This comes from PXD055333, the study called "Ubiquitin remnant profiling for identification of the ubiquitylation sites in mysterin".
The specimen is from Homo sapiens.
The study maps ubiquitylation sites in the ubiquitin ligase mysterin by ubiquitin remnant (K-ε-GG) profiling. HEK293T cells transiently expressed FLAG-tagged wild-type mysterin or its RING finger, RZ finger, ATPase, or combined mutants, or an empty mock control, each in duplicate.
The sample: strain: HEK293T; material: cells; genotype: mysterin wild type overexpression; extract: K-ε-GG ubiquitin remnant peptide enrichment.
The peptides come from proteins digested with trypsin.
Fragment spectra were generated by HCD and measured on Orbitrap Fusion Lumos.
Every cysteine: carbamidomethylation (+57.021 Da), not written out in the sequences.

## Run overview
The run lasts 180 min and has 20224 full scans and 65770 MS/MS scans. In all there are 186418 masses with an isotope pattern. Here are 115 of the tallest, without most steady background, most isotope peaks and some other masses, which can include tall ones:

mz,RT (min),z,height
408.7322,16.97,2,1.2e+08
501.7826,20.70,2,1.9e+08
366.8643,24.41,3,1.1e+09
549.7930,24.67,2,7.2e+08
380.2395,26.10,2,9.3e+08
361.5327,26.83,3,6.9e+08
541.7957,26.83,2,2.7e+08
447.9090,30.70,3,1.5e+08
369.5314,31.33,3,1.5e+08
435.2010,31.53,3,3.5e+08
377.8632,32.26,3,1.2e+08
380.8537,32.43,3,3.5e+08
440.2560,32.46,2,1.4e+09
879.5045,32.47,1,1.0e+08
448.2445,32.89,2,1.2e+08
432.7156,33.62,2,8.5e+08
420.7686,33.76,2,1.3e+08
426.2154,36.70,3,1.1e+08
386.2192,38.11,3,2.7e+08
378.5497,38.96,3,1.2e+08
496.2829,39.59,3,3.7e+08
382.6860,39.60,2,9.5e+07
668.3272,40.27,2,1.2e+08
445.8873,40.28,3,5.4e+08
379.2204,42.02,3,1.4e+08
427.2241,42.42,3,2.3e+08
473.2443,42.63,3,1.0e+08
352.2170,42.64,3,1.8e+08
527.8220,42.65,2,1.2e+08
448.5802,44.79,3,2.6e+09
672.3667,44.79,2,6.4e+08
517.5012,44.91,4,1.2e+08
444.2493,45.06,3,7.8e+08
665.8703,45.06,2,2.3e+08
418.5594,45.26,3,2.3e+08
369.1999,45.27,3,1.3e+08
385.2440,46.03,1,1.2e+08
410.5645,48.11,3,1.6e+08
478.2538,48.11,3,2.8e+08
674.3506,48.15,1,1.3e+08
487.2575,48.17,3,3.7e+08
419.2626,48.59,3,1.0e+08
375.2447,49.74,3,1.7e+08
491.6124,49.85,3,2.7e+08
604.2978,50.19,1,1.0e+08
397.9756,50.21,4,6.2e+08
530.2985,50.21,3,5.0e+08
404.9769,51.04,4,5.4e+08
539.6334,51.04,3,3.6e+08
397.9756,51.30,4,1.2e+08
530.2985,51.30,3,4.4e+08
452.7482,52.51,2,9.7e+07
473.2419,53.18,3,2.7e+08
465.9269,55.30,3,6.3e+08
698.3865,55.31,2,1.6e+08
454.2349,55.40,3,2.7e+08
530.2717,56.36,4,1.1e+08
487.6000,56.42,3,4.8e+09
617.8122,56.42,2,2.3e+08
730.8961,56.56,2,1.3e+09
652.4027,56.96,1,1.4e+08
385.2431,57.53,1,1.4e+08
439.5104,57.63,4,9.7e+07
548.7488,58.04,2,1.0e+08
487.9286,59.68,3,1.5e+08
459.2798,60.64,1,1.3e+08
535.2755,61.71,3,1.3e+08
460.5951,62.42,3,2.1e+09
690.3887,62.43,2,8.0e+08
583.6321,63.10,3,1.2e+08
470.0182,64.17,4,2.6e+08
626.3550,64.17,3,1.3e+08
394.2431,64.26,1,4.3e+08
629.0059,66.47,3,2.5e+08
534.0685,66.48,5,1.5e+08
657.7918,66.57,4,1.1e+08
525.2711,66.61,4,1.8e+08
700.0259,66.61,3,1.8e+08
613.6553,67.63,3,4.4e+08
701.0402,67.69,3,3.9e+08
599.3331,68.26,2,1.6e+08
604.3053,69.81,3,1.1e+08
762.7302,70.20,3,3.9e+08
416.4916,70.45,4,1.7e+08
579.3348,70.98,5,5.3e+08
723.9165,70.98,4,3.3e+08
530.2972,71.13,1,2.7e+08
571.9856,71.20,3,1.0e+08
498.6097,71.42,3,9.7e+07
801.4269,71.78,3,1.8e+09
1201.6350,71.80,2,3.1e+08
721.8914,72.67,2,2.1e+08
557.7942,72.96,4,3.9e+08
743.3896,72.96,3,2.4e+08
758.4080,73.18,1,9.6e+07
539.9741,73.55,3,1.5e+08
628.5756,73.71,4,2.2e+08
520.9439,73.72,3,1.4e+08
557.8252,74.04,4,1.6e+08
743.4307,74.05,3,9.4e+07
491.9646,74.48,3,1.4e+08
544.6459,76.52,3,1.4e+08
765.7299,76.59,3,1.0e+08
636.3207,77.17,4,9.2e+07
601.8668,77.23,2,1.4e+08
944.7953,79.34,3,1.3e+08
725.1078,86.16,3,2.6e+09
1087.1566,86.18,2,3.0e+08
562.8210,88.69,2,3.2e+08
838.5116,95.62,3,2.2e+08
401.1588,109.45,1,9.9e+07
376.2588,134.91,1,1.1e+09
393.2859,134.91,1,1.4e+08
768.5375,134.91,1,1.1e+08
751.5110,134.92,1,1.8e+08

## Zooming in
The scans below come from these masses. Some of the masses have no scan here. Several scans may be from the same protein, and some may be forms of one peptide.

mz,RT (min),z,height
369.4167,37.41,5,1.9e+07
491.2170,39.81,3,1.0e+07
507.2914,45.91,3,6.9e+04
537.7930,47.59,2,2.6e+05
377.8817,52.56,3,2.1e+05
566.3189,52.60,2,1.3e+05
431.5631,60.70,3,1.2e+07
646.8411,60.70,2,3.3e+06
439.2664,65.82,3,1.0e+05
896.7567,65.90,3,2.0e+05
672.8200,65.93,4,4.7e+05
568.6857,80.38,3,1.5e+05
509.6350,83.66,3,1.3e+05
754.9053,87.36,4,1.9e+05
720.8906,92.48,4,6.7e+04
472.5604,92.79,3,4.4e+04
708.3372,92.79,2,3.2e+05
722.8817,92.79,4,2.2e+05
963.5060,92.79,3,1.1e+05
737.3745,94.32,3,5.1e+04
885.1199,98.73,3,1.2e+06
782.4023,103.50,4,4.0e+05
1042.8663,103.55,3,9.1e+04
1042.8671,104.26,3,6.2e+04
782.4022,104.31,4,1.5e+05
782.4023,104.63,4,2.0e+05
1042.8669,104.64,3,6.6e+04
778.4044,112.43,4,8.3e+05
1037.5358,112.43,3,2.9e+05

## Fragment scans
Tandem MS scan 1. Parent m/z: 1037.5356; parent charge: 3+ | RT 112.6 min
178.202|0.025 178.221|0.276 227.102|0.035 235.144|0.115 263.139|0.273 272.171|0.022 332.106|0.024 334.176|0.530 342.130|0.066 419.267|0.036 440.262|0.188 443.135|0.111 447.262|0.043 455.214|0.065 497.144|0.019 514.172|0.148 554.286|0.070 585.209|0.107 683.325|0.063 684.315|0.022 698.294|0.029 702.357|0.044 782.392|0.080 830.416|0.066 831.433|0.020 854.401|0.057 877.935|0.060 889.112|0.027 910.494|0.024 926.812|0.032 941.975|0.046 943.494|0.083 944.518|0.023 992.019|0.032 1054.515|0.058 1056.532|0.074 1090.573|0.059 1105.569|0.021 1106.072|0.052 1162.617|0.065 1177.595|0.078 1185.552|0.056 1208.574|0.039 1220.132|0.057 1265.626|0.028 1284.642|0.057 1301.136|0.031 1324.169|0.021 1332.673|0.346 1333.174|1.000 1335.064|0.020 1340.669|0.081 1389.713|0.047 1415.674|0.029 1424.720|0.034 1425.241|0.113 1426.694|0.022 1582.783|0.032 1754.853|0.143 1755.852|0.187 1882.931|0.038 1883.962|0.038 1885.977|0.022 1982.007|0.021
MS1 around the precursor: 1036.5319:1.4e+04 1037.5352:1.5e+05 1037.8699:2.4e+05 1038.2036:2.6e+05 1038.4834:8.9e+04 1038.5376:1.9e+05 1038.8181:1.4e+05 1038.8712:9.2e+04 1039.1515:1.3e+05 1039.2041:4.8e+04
What each peak is:
- 235.144: a2
- 263.139: b2
- 334.176: b3
- 342.130: internal PED
- 419.267: a4
- 447.262: b4
- 455.214: internal LPED
- 683.325: internal PEDLVE
- 854.401: y7
- 877.935: y14²⁺
- 941.975: y15²⁺
- 1054.515: y9
- 1105.569: y18²⁺
- 1106.072: y18²⁺ 13C
- 1185.552: y10
- 1284.642: y11
- 1324.169: y22-NH3²⁺
- 1332.673: y22²⁺
- 1333.174: y22²⁺ 13C
- 1415.674: y12
- 1424.720: y24²⁺
- 1754.853: y14
- 1755.852: y14 13C
- 1882.931: y15
- 1982.007: y16
Peptide: VYALPEDLVEVKPK(gg)MVMTVFACLMGR 0.90
From: Plastin-3 (PLS3, P13797)

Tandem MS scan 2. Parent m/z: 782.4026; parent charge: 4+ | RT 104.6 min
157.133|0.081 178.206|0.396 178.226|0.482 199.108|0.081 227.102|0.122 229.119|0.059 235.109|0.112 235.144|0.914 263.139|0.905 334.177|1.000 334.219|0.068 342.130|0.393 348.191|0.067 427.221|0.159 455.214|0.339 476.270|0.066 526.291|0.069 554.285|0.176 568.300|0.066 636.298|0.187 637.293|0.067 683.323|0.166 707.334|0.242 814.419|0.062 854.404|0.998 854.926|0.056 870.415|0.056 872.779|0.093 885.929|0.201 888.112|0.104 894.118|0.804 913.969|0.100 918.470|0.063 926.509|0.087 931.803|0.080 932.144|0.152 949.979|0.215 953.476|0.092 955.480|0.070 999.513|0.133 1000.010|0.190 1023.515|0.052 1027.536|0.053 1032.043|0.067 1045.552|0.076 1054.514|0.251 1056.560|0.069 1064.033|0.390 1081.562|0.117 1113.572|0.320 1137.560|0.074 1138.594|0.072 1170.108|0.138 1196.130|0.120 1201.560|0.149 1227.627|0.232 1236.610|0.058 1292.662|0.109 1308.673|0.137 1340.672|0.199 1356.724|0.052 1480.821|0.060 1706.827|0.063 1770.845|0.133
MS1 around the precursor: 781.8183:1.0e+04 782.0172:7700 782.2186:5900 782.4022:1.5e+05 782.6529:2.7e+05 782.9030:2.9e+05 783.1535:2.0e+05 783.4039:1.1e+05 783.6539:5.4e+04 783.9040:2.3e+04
Relative to scan 1, this peptide measures about 16.00 Da heavier. The peaks in common include scan 1's b2, b3, y7 and y9. Shifted by that mass, divided by the ion's charge: scan 1's y10 to 1201.560, y14 to 1770.845, y14²⁺ to 885.929, y15²⁺ to 949.979, y18²⁺ to 1113.572.
What each peak is:
- 199.108: internal PE-CO
- 227.102: internal PE
- 229.119: internal DL
- 235.109: internal YA
- 235.144: a2
- 263.139: b2
- 334.177: b3
- 342.130: internal PED
- 348.191: internal YAL
- 455.214: internal LPED
- 476.270: y4
- 554.285: internal PEDLV
- 636.298: y5
- 683.323: internal PEDLVE
- 707.334: y6
- 854.404: y7
- 885.929: y14²⁺
- 894.118: y22³⁺
- 931.803: y23³⁺
- 932.144: y23³⁺ 13C
- 949.979: y15²⁺
- 953.476: y8
- 955.480: y24³⁺
- 999.513: y16²⁺
- 1000.010: y16²⁺ 13C
- 1054.514: y9
- 1064.033: y17²⁺
- 1081.562: y18-CH4SO²⁺
- 1113.572: y18²⁺
- 1137.560: y10-CH4SO
- 1170.108: y19²⁺
- 1201.560: y10
- 1227.627: y20²⁺
- 1308.673: y22-CH4SO²⁺
- 1340.672: y22²⁺
- 1356.724: b12
- 1770.845: y14
Peptide: VYALPEDLVEVKPK(gg)MVM(ox)TVFACLMGR 0.95
From: Plastin-3 (PLS3, P13797)

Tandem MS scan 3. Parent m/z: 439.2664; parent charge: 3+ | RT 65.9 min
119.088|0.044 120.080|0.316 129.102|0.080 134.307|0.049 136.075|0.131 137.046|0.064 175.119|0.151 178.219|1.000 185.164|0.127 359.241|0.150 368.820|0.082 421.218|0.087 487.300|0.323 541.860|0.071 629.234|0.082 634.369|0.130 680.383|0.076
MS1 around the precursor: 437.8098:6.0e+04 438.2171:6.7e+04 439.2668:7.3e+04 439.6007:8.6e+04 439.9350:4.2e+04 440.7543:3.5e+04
What each peak is:
- 120.080: Imm-F
- 175.119: y1
- 185.164: a2
- 359.241: y3
- 487.300: y4
- 634.369: y5
Peptide: LVK(gg)NLFQLAR 0.90
From: Vacuolar protein sorting-associated protein 4B (VPS4B, O75351)

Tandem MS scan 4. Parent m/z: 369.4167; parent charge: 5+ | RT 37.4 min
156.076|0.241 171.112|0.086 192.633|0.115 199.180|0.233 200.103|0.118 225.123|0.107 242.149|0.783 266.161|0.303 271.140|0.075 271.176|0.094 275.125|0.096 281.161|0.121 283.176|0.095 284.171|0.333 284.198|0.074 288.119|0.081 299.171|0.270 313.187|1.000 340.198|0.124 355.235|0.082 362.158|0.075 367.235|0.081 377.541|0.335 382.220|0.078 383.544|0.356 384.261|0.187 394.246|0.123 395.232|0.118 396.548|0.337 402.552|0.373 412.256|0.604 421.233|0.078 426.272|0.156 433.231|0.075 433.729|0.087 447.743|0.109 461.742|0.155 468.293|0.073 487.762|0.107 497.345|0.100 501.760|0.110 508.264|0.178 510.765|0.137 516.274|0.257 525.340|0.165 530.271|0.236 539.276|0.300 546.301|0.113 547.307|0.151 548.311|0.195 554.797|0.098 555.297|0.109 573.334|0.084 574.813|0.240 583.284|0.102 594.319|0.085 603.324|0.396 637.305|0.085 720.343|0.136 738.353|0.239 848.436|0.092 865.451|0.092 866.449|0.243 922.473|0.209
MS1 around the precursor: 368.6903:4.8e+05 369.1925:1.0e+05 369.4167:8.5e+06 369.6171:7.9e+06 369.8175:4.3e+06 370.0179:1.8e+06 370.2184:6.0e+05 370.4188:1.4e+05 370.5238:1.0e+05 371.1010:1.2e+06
What each peak is: no assignments
Peptide: unknown

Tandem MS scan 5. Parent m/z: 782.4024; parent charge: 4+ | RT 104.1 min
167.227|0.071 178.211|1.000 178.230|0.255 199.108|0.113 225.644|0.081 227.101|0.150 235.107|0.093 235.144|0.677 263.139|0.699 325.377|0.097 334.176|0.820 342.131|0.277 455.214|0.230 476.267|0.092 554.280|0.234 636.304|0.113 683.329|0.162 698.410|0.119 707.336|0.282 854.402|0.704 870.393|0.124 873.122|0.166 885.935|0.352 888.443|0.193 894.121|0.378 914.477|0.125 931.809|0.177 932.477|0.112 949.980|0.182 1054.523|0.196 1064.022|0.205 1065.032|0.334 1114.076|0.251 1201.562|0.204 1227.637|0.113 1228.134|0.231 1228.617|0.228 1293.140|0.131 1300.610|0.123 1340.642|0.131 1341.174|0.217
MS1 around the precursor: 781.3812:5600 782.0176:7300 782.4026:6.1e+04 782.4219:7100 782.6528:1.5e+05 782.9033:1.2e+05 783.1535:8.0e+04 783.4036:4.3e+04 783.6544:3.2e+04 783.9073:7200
Same precursor as scan 2. Recurring here: that scan's y9, y10, y14²⁺, y15²⁺, y17²⁺, y20²⁺, y22³⁺ and y23³⁺.
What each peak is:
- 199.108: internal PE-CO
- 227.101: internal PE
- 235.107: internal YA
- 235.144: a2
- 263.139: b2
- 334.176: b3
- 342.131: internal PED
- 455.214: internal LPED
- 476.267: y4
- 554.280: internal PEDLV
- 636.304: y5
- 683.329: internal PEDLVE
- 707.336: y6
- 854.402: y7
- 885.935: y14²⁺
- 894.121: y22³⁺
- 931.809: y23³⁺
- 949.980: y15²⁺
- 1054.523: y9
- 1064.022: y17²⁺
- 1201.562: y10
- 1227.637: y20²⁺
- 1228.134: y20²⁺ 13C
- 1300.610: y11
Peptide: VYALPEDLVEVKPK(gg)MVM(ox)TVFACLMGR 0.90
From: Plastin-3 (PLS3, P13797)

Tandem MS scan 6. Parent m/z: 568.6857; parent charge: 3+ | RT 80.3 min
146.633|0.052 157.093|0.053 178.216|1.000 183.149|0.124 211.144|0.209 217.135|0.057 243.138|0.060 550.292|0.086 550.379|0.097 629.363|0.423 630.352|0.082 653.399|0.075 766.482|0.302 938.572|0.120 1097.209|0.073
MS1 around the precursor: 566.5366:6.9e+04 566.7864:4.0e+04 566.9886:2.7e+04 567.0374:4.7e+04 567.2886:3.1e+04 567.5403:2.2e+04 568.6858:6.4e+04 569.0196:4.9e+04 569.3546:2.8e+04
What each peak is:
- 629.363: y6
- 653.399: b5
- 766.482: b6
- 938.572: y9
Peptide: LK(gg)LPSIPLVPVSAQK 0.60
From: Mitochondrial import receptor subunit TOM34 (TOMM34, Q15785), if the peptide is right

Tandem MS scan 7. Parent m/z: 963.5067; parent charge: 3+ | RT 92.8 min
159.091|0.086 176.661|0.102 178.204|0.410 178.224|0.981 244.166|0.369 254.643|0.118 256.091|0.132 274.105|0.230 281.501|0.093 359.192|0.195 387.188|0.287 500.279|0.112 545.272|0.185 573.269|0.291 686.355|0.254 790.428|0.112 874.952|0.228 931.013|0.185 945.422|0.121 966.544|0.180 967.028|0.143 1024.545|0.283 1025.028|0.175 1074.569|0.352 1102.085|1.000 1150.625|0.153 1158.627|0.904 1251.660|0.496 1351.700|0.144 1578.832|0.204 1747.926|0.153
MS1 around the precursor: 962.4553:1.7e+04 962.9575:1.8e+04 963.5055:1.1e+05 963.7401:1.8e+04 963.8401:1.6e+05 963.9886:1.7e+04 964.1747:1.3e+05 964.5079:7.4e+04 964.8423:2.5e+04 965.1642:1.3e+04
What each peak is:
- 159.091: Imm-W
- 244.166: y2
- 256.091: b3-H2O
- 274.105: b3
- 359.192: a4
- 387.188: b4
- 545.272: a5
- 573.269: b5
- 686.355: b6
- 931.013: y15²⁺
- 1102.085: y19²⁺
- 1158.627: y20²⁺
- 1251.660: y21²⁺
- 1747.926: y14
Peptide: GTDLWLGVDALGLNIYEK(gg)DDKLTPK 0.55; else GTDLWLGVDALGLNIYEKDDK(gg)LTPK 0.35
Positional isomers that this scan does not fully resolve.
From: Ezrin (EZR, P15311)

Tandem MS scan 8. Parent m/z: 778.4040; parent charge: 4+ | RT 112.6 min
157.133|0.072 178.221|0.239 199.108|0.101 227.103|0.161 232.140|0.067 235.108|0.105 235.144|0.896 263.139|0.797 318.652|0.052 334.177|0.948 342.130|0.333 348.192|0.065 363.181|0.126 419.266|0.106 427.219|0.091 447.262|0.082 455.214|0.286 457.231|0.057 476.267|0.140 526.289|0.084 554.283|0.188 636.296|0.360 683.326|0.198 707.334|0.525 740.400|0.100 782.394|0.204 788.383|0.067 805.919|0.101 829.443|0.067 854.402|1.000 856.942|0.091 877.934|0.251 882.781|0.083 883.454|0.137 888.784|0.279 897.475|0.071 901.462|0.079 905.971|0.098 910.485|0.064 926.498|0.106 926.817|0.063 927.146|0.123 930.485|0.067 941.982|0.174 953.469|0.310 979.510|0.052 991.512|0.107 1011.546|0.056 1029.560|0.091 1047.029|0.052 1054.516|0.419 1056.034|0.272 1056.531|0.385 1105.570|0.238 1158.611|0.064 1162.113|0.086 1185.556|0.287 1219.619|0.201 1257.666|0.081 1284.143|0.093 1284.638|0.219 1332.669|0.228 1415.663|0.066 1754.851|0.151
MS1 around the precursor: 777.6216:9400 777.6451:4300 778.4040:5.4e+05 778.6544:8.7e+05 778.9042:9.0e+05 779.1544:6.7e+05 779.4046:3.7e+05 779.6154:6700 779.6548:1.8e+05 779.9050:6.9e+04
Same neutral mass as scan 1, at another charge and at about the same time. The peaks in common include scan 1's y10, y11, y12, y14, y14²⁺, y15²⁺, y18²⁺ and y22²⁺.
What each peak is:
- 199.108: internal PE-CO
- 227.103: internal PE
- 232.140: y2
- 235.108: internal YA
- 235.144: a2
- 263.139: b2
- 318.652: y5²⁺
- 334.177: b3
- 342.130: internal PED
- 348.192: internal YAL
- 363.181: y3
- 419.266: a4
- 447.262: b4
- 455.214: internal LPED
- 457.231: internal EDLV
- 476.267: y4
- 554.283: internal PEDLV
- 636.296: y5
- 683.326: internal PEDLVE
- 707.334: y6
- 788.383: b7
- 854.402: y7
- 877.934: y14²⁺
- 883.454: b8-H2O
- 888.784: y22³⁺
- 901.462: b8
- 941.982: y15²⁺
- 953.469: y8
- 979.510: b25³⁺
- 991.512: y16²⁺
- 1047.029: y17-H2O²⁺
- 1054.516: y9
- 1056.034: y17²⁺
- 1056.531: y17²⁺ 13C
- 1105.570: y18²⁺
- 1162.113: y19²⁺
- 1185.556: y10
- 1219.619: y20²⁺
- 1284.143: y21²⁺
- 1284.638: y11
- 1332.669: y22²⁺
- 1415.663: y12
- 1754.851: y14
Peptide: VYALPEDLVEVKPK(gg)MVMTVFACLMGR 0.98
From: Plastin-3 (PLS3, P13797)

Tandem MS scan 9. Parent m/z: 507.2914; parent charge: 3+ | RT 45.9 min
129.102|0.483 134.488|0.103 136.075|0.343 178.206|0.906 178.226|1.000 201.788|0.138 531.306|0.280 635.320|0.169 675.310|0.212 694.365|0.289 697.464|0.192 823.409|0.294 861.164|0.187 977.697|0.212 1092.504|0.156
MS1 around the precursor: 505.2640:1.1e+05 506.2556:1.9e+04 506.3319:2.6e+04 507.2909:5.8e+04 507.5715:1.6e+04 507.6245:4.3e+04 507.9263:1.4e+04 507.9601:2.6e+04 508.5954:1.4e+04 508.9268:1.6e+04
What each peak is:
- 136.075: Imm-Y
- 531.306: y4
- 694.365: y5
- 697.464: b7
- 823.409: y6
Peptide: KLVSAVVEYGGK(gg)R 0.90
From: Vacuolar protein sorting-associated protein 45 (VPS45, Q9NRW7)

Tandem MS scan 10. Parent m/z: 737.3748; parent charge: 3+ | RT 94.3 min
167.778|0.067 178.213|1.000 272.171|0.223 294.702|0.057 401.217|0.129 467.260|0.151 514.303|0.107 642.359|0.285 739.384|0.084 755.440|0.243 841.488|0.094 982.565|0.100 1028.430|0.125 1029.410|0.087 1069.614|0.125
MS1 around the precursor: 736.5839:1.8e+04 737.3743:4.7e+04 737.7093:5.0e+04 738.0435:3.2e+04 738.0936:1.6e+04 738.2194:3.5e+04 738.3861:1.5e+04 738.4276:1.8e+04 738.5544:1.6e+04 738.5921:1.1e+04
What each peak is:
- 272.171: y2
- 401.217: y3
- 514.303: y4
- 642.359: y5
- 755.440: y6
- 982.565: y8
- 1028.430: b8
- 1069.614: y9
Peptide: DYK(gg)SSFADISNLLQIEPR 0.90
From: Mitochondrial import receptor subunit TOM34 (TOMM34, Q15785)

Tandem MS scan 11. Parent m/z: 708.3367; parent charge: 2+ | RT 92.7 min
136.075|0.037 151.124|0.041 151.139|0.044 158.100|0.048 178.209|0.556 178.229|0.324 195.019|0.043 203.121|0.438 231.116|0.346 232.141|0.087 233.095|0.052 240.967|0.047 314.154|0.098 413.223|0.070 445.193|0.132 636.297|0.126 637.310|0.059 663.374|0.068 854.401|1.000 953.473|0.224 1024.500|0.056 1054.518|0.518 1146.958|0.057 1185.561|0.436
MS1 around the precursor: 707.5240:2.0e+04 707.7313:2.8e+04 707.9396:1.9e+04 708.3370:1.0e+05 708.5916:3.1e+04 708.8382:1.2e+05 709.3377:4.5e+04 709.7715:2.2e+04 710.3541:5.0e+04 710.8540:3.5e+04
Against scan 1, this peptide measures about 1694.93 Da lighter. Shared peaks include that scan's y7, y9 and y10.
What each peak is:
- 203.121: a2
- 231.116: b2
- 232.141: y2
- 233.095: internal MT
- 445.193: b4-H2O
- 636.297: y5
- 854.401: y7
- 953.473: y8
- 1054.518: y9
- 1185.561: y10
Peptide: MVMTVFACLMGR 0.99
From: Plastin-3 (PLS3, P13797)

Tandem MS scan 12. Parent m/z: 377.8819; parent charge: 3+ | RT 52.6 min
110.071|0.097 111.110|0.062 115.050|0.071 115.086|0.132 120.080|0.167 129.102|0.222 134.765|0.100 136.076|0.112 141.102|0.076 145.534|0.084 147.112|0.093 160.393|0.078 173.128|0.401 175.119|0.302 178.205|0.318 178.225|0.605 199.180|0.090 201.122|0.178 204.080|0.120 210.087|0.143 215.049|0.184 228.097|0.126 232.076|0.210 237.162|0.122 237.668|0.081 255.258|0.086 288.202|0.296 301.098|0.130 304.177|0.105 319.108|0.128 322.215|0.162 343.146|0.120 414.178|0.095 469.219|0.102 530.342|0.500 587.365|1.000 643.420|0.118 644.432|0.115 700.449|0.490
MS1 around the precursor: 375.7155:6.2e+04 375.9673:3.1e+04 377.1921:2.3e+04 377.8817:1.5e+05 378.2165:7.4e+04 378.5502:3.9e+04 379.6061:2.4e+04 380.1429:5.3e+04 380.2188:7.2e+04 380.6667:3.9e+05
What each peak is:
- 173.128: internal SL-CO
- 175.119: y1
- 201.122: internal SL
- 204.080: a2
- 232.076: b2
- 288.202: y2
- 301.098: b3-H2O
- 319.108: b3
- 414.178: b4-H2O
- 530.342: y3
- 587.365: y4
- 700.449: y5
Peptide: ACSLLGK(gg)LR 0.99
From: Aspartate--tRNA ligase, mitochondrial (DARS2, Q6PI48)

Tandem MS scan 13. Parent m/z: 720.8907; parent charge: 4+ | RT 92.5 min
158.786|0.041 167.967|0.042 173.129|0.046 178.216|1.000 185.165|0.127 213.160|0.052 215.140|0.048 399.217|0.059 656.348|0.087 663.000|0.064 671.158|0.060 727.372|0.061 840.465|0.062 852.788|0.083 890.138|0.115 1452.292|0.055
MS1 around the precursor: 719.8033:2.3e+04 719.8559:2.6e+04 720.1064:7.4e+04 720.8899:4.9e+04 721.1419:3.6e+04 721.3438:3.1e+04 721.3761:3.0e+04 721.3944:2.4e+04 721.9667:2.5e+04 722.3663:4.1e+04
What each peak is:
- 185.165: a2
- 213.160: b2
- 399.217: y3
- 656.348: y6
- 727.372: y7
- 840.465: y8
Peptide: IVLGGTTVHNTK(gg)SFLEEVLASGLHSR at M+1 0.60
From: Vacuolar protein sorting-associated protein 45 (VPS45, Q9NRW7), if the peptide is right

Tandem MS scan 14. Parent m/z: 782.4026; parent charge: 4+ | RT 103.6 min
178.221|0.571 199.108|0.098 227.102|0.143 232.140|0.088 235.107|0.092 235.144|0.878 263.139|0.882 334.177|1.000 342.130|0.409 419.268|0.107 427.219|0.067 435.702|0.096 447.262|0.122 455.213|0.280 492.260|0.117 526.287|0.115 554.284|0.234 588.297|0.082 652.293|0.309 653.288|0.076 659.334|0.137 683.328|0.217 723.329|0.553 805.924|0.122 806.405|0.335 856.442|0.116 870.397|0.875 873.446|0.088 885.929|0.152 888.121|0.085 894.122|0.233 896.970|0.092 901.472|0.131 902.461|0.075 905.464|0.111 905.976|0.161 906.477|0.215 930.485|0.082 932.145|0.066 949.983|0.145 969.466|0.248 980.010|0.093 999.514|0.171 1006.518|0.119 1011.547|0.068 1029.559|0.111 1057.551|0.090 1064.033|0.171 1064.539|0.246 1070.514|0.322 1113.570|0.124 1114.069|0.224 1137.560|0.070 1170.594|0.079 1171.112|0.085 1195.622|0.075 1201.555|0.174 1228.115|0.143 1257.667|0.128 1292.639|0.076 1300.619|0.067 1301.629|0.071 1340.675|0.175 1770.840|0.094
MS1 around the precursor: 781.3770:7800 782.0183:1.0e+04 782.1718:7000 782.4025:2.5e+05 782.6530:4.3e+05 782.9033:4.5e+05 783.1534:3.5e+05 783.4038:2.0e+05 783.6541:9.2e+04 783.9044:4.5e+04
Same precursor as scan 2. A modification may sit on another residue here, which would move the fragments between the two sites. Shared peaks include that scan's y14, y14²⁺, y15²⁺, y16²⁺, y17²⁺, y18²⁺, y22²⁺ and y22³⁺.
What each peak is:
- 199.108: internal PE-CO
- 227.102: internal PE
- 232.140: y2
- 235.107: internal YA
- 235.144: a2
- 263.139: b2
- 334.177: b3
- 342.130: internal PED
- 419.268: a4
- 435.702: y7²⁺
- 447.262: b4
- 455.213: internal LPED
- 492.260: y4
- 554.284: internal PEDLV
- 588.297: y5-CH4SO
- 652.293: y5
- 659.334: y6-CH4SO
- 683.328: internal PEDLVE
- 723.329: y6
- 806.405: y7-CH4SO
- 870.397: y7
- 885.929: y14²⁺
- 894.122: y22³⁺
- 901.472: b8
- 905.464: y8-CH4SO
- 949.983: y15²⁺
- 969.466: y8
- 999.514: y16²⁺
- 1006.518: y9-CH4SO
- 1064.033: y17²⁺
- 1064.539: y17²⁺ 13C
- 1070.514: y9
- 1113.570: y18²⁺
- 1114.069: y18²⁺ 13C
- 1137.560: y10-CH4SO
- 1201.555: y10
- 1300.619: y11
- 1301.629: y11 13C
- 1340.675: y22²⁺
- 1770.840: y14
Peptide: VYALPEDLVEVKPK(gg)MVMTVFACLM(ox)GR 0.95
From: Plastin-3 (PLS3, P13797)

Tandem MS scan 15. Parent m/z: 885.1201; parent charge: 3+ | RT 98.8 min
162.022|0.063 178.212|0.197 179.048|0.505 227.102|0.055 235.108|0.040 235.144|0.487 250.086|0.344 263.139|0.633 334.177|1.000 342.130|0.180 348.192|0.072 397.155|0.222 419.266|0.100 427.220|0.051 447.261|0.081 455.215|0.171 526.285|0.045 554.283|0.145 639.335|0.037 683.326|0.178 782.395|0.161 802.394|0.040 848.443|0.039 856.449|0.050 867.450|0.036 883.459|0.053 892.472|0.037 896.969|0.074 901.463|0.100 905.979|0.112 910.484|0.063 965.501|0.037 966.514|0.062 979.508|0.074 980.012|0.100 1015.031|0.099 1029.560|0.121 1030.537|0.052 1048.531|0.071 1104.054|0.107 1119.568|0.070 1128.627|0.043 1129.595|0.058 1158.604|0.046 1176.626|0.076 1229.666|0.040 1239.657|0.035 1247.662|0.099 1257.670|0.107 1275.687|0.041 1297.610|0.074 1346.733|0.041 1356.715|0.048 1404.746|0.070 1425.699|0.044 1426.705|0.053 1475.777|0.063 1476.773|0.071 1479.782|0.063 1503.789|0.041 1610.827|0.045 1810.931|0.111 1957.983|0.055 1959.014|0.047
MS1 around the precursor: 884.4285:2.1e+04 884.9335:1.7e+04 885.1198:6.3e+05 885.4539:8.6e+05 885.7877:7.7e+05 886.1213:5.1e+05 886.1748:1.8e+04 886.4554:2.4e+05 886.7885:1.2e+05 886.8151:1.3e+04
Compared with scan 1, this peptide measures about 457.25 Da lighter. Recurring here: that scan's b2, b3 and b4. Moved by the same mass, divided by the ion's charge: scan 1's y7 to 397.155 (y3 here), y14 to 1297.610 (y10 here), y15 to 1425.699 (y11 here), y22²⁺ to 1104.054 (y18²⁺ here).
What each peak is:
- 179.048: y1
- 227.102: internal PE
- 235.108: internal YA
- 235.144: a2
- 250.086: y2
- 263.139: b2
- 334.177: b3
- 342.130: internal PED
- 348.192: internal YAL
- 397.155: y3
- 419.266: a4
- 447.261: b4
- 455.215: internal LPED
- 554.283: internal PEDLV
- 683.326: internal PEDLVE
- 802.394: internal PK(gg)MVMT
- 883.459: b8-H2O
- 901.463: b8
- 1104.054: y18²⁺
- 1297.610: y10
- 1425.699: y11
- 1426.705: y11 13C
Peptide: VYALPEDLVEVKPK(gg)MVMTVFAC 0.90
From: Plastin-3 (PLS3, P13797)

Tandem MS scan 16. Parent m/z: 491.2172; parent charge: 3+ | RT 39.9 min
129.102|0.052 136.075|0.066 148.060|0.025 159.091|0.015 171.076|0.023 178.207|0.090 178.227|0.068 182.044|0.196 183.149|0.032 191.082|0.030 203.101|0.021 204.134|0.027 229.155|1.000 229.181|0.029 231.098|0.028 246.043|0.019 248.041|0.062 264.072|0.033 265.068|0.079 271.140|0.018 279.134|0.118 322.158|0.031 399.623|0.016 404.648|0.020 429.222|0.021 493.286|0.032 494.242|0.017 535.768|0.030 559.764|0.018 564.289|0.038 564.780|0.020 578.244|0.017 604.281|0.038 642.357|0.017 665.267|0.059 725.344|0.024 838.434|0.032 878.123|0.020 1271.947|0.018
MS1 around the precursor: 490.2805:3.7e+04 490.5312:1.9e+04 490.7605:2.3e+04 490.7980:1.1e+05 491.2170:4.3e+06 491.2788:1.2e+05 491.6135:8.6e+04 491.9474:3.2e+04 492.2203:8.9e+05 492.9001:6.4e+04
What each peak is:
- 129.102: y1-H2O
- 203.101: y3²⁺
- 271.140: b3
Peptide: QAAGM(ox)SQETFEEK 0.60
From: Microcephalin (MCPH1, Q8NEM0), if the peptide is right

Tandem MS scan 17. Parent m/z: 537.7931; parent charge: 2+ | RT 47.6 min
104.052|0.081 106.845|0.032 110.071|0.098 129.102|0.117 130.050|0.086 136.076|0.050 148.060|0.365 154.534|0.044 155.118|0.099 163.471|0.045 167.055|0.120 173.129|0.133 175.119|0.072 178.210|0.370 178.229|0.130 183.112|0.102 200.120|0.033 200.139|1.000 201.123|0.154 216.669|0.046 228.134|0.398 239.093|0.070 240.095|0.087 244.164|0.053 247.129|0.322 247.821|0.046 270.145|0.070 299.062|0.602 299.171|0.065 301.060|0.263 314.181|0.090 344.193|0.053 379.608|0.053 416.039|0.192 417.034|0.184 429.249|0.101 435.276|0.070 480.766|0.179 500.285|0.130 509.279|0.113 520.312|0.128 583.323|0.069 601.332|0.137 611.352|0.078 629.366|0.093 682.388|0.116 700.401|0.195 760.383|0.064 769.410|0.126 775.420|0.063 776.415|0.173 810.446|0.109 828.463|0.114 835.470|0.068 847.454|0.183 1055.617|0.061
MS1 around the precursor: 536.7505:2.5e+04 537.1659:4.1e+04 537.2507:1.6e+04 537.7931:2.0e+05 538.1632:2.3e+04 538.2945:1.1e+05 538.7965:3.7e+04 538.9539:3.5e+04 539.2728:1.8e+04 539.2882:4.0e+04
What each peak is:
- 130.050: y1-H2O
- 148.060: y1
- 200.139: a2
- 228.134: b2
- 247.129: y2
- 299.171: b3
- 429.249: internal K(gg)SV
- 480.766: y8²⁺
- 500.285: internal AK(gg)SV
- 776.415: y6
- 810.446: b7-H2O
- 828.463: b7
- 847.454: y7
Peptide: NLAK(gg)SVTVE 0.99
From: Glutamine--fructose-6-phosphate aminotransferase [isomerizing] 1 (GFPT1, Q06210) (or a close relative)

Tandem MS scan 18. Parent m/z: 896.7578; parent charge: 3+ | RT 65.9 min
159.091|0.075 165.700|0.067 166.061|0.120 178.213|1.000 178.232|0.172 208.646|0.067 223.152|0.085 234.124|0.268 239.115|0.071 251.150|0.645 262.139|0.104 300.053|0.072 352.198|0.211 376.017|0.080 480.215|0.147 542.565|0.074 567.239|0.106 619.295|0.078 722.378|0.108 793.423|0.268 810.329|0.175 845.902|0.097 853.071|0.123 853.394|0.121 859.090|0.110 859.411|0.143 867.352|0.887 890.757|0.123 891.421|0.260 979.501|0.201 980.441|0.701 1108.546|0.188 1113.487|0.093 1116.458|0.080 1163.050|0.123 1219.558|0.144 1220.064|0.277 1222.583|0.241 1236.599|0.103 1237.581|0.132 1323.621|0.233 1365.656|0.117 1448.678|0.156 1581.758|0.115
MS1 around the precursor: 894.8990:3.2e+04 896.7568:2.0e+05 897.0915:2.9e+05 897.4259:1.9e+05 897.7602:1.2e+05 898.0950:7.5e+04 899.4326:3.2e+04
What each peak is:
- 159.091: Imm-W
- 223.152: a2
- 239.115: internal HT
- 251.150: b2
- 262.139: y2
- 352.198: b3
- 480.215: y4
- 567.239: y5
- 722.378: b6
- 793.423: b7
- 810.329: y7
- 845.902: b13-H2O²⁺
- 867.352: y8
- 890.757: p-H2O³⁺
- 979.501: b8
- 980.441: y9
- 1108.546: b9
- 1219.558: y20²⁺
- 1220.064: y20²⁺ 13C
- 1222.583: y10
- 1236.599: b10
- 1323.621: y11
- 1365.656: b11
- 1448.678: b12-H2O
Peptide: LHTIEQAWEQETK(gg)LGNESSMDK 0.99
From: Centrosomal protein of 290 kDa (CEP290, O15078)

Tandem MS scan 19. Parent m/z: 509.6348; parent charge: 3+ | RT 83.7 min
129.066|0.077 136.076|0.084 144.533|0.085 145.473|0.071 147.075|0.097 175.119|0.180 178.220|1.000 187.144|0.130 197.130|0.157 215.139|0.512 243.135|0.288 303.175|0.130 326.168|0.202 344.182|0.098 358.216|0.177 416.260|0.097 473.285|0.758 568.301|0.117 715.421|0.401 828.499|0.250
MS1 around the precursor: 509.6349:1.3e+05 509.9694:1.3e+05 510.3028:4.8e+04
What each peak is:
- 175.119: y1
- 215.139: a2
- 243.135: b2
- 303.175: y2
- 344.182: internal LET
- 358.216: y5²⁺
- 416.260: y3
- 473.285: y4
- 568.301: b5-H2O
- 715.421: y5
- 828.499: y6
Peptide: EILETLIK(gg)GLQR 0.99
From: Glutamine--fructose-6-phosphate aminotransferase [isomerizing] 1 (GFPT1, Q06210)

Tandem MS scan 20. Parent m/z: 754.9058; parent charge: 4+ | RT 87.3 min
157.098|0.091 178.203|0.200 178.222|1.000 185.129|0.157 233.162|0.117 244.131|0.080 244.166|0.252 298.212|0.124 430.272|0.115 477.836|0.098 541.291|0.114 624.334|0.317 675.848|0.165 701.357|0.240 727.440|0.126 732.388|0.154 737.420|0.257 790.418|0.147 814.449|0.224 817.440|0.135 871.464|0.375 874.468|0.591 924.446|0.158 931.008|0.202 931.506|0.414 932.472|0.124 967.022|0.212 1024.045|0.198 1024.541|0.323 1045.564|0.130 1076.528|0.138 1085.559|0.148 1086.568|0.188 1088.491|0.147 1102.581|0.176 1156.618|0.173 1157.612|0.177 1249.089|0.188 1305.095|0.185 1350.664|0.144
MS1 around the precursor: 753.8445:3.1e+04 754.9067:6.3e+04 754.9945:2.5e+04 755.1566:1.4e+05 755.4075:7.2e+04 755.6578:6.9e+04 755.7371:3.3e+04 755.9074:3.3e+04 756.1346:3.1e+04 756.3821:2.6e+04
What each peak is:
- 244.166: y2
- 675.848: y10²⁺
- 701.357: b6
- 732.388: y11²⁺
- 814.449: b7
- 871.464: b8
- 874.468: y14²⁺
- 931.008: y15²⁺
- 931.506: y15²⁺ 13C
- 1024.045: y17²⁺
- 1024.541: y17²⁺ 13C
- 1085.559: b10
- 1086.568: b10 13C
- 1156.618: b11
- 1157.612: b11 13C
- 1350.664: y10
Peptide: KGTDLWLGVDALGLNIYEKDDK(gg)LTPK 0.45; else KGTDLWLGVDALGLNIYEK(gg)DDKLTPK 0.35; else KGTDLWLGVDALGLNIYEKDDKLTPK(gg) 0.10
Positional isomers that this scan does not fully resolve.
From: Ezrin (EZR, P15311)

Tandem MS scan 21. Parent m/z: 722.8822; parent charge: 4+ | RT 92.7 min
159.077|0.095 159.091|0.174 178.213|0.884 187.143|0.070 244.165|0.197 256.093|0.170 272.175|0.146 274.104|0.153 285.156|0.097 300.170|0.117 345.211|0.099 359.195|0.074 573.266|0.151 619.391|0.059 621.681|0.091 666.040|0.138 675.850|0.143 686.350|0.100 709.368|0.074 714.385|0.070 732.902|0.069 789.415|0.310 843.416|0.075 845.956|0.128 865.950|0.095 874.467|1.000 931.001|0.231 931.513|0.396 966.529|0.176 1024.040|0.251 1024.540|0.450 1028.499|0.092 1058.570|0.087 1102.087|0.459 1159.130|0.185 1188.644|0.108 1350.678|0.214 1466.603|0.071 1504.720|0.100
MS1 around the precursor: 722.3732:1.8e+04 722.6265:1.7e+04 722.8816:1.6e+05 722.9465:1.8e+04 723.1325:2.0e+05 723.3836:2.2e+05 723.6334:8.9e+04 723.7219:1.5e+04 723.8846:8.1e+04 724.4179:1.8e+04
What each peak is:
- 159.077: b2
- 159.091: Imm-W
- 244.165: y2
- 256.093: b3-H2O
- 272.175: internal LW-CO
- 274.104: b3
- 285.156: internal GLN
- 300.170: internal LW
- 345.211: y3
- 573.266: b5
- 675.850: y10²⁺
- 686.350: b6
- 789.415: y12²⁺
- 845.956: y13²⁺
- 865.950: y14-NH3²⁺
- 874.467: y14²⁺
- 931.001: y15²⁺
- 966.529: y16²⁺
- 1024.040: y17²⁺
- 1024.540: y17²⁺ 13C
- 1028.499: b10
- 1058.570: y8
- 1102.087: y19²⁺
- 1350.678: y10
Peptide: GTDLWLGVDALGLNIYEKDDK(gg)LTPK 0.60; else GTDLWLGVDALGLNIYEK(gg)DDKLTPK 0.35
Positional isomers that this scan does not fully resolve.
From: Ezrin (EZR, P15311)

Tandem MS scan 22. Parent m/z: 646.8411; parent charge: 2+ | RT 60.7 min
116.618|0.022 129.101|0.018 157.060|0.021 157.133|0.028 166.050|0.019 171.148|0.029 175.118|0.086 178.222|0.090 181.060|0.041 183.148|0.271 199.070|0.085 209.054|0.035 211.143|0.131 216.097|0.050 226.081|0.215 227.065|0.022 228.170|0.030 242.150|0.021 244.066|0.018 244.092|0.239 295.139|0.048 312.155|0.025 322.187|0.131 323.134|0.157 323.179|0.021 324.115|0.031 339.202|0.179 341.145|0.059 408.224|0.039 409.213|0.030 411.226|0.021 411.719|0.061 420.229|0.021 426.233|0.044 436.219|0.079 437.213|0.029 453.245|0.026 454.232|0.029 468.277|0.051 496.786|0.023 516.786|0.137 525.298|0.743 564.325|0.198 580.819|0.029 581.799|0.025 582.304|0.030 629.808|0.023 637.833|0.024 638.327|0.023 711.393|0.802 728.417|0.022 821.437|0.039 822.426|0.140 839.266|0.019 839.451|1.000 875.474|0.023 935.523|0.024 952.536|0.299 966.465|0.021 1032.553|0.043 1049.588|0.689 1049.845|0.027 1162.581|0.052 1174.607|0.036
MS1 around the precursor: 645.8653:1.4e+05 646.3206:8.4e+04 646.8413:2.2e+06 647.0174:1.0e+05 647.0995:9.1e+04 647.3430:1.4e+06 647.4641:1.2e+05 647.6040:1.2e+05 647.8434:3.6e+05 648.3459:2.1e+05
What each peak is:
- 175.118: y1
- 183.148: internal PL-CO
- 211.143: internal PL
- 216.097: a2
- 226.081: b2-H2O
- 227.065: b2-NH3
- 242.150: internal LQ
- 244.092: b2
- 322.187: y2
- 323.134: b3-H2O
- 324.115: b3-NH3
- 339.202: internal PLQ
- 341.145: b3
- 411.719: y5-NH3²⁺
- 420.229: y5²⁺
- 426.233: a4
- 436.219: b4-H2O
- 453.245: internal NPLQ
- 454.232: b4
- 516.786: y7-NH3²⁺
- 525.298: y7²⁺
- 564.325: y3
- 637.833: p-H2O²⁺
- 638.327: p-NH3²⁺
- 711.393: y4
- 822.426: y5-NH3
- 839.451: y5
- 875.474: internal PLQFK(gg)F
- 952.536: y6
- 1032.553: y7-NH3
- 1049.588: y7
Peptide: ENPLQFK(gg)FR 0.99
From: Ezrin (EZR, P15311) (or a close relative)

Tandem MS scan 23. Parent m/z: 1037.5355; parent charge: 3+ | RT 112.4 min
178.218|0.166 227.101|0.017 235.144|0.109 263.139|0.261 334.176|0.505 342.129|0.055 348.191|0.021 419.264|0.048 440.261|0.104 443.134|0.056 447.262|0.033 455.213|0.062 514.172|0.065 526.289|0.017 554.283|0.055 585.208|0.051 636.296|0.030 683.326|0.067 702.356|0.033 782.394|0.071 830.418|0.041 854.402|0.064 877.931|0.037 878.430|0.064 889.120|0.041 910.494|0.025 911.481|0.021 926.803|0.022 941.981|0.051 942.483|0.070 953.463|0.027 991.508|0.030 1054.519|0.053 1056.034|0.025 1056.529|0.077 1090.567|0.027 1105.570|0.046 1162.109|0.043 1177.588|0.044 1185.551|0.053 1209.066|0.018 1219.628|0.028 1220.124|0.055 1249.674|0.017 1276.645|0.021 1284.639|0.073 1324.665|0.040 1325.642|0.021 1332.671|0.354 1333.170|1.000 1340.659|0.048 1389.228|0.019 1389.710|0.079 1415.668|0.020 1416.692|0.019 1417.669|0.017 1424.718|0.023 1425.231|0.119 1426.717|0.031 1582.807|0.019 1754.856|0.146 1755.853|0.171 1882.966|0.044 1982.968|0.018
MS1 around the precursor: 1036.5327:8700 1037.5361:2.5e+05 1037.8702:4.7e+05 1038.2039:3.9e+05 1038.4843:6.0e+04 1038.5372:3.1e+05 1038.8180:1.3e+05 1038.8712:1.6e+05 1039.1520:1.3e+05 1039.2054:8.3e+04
Same precursor as scan 1 and at about the same time. Recurring here: that scan's y11, y12, y14, y14²⁺, y15, y15²⁺, y18²⁺ and y22²⁺.
What each peak is:
- 227.101: internal PE
- 235.144: a2
- 263.139: b2
- 334.176: b3
- 342.129: internal PED
- 348.191: internal YAL
- 419.264: a4
- 447.262: b4
- 455.213: internal LPED
- 554.283: internal PEDLV
- 636.296: y5
- 683.326: internal PEDLVE
- 854.402: y7
- 877.931: y14²⁺
- 878.430: y14²⁺ 13C
- 941.981: y15²⁺
- 942.483: y15²⁺ 13C
- 953.463: y8
- 991.508: y16²⁺
- 1054.519: y9
- 1056.034: y17²⁺
- 1105.570: y18²⁺
- 1162.109: y19²⁺
- 1185.551: y10
- 1219.628: y20²⁺
- 1220.124: y20²⁺ 13C
- 1284.639: y11
- 1332.671: y22²⁺
- 1333.170: y22²⁺ 13C
- 1389.228: y23²⁺
- 1415.668: y12
- 1754.856: y14
- 1755.853: y14 13C
- 1882.966: y15
Peptide: VYALPEDLVEVKPK(gg)MVMTVFACLMGR 0.99
From: Plastin-3 (PLS3, P13797)

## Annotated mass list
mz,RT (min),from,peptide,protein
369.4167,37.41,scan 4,unlabelled,-
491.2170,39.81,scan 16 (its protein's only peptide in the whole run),QAAGM(ox)SQETFEEK (uncertain),"MCPH1, if the peptide is right (rests on one peptide)"
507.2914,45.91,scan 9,KLVSAVVEYGGK(gg)R,VPS45
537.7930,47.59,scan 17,NLAK(gg)SVTVE,GFPT1 (or a close relative)
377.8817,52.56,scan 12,ACSLLGK(gg)LR,DARS2
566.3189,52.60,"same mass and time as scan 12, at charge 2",ACSLLGK(gg)LR,DARS2
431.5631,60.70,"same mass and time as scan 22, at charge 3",ENPLQFK(gg)FR,EZR (or a close relative)
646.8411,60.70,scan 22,ENPLQFK(gg)FR,EZR (or a close relative)
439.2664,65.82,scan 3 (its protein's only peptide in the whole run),LVK(gg)NLFQLAR,VPS4B (rests on one peptide)
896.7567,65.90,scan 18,LHTIEQAWEQETK(gg)LGNESSMDK,CEP290
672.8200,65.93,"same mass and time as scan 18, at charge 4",LHTIEQAWEQETK(gg)LGNESSMDK,CEP290
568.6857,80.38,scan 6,LK(gg)LPSIPLVPVSAQK (uncertain),"TOMM34, if the peptide is right"
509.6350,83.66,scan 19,EILETLIK(gg)GLQR,GFPT1
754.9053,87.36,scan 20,KGTDLWLGVDALGLNIYEKDDK(gg)LTPK (site uncertain),EZR
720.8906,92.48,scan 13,IVLGGTTVHNTK(gg)SFLEEVLASGLHSR at M+1 (uncertain),"VPS45, if the peptide is right"
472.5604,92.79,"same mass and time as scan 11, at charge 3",MVMTVFACLMGR,PLS3
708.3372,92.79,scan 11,MVMTVFACLMGR,PLS3
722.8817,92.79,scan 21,GTDLWLGVDALGLNIYEKDDK(gg)LTPK (site uncertain),EZR
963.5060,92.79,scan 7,GTDLWLGVDALGLNIYEK(gg)DDKLTPK (site uncertain),EZR
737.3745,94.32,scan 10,DYK(gg)SSFADISNLLQIEPR,TOMM34
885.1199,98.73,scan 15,VYALPEDLVEVKPK(gg)MVMTVFAC,PLS3
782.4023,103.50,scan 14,VYALPEDLVEVKPK(gg)MVMTVFACLM(ox)GR,PLS3
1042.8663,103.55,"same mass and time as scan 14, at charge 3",VYALPEDLVEVKPK(gg)MVMTVFACLM(ox)GR,PLS3
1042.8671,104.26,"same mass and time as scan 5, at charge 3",VYALPEDLVEVKPK(gg)MVM(ox)TVFACLMGR,PLS3
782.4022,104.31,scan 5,VYALPEDLVEVKPK(gg)MVM(ox)TVFACLMGR,PLS3
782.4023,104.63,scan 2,VYALPEDLVEVKPK(gg)MVM(ox)TVFACLMGR,PLS3
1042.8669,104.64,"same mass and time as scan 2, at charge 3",VYALPEDLVEVKPK(gg)MVM(ox)TVFACLMGR,PLS3
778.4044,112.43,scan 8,VYALPEDLVEVKPK(gg)MVMTVFACLMGR,PLS3
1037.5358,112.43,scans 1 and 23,VYALPEDLVEVKPK(gg)MVMTVFACLMGR,PLS3

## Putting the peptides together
- Scans 1, 2, 5, 8, 11, 14, 15 and 23: 3 peptides of Plastin-3 (PLS3, P13797). These scans cover residues 600-625 of its 630 residues.
- Scans 7, 20, 21 and 22: 3 peptides of Ezrin (EZR, P15311). These scans cover residues 73-81 and 212-237 of its 586 residues. 1 of the peptides could also come from a close relative.
- Scans 17 and 19: 2 peptides of Glutamine--fructose-6-phosphate aminotransferase [isomerizing] 1 (GFPT1, Q06210). These scans cover residues 18-29 and 691-699 of its 699 residues. 1 of the peptides could also come from a close relative.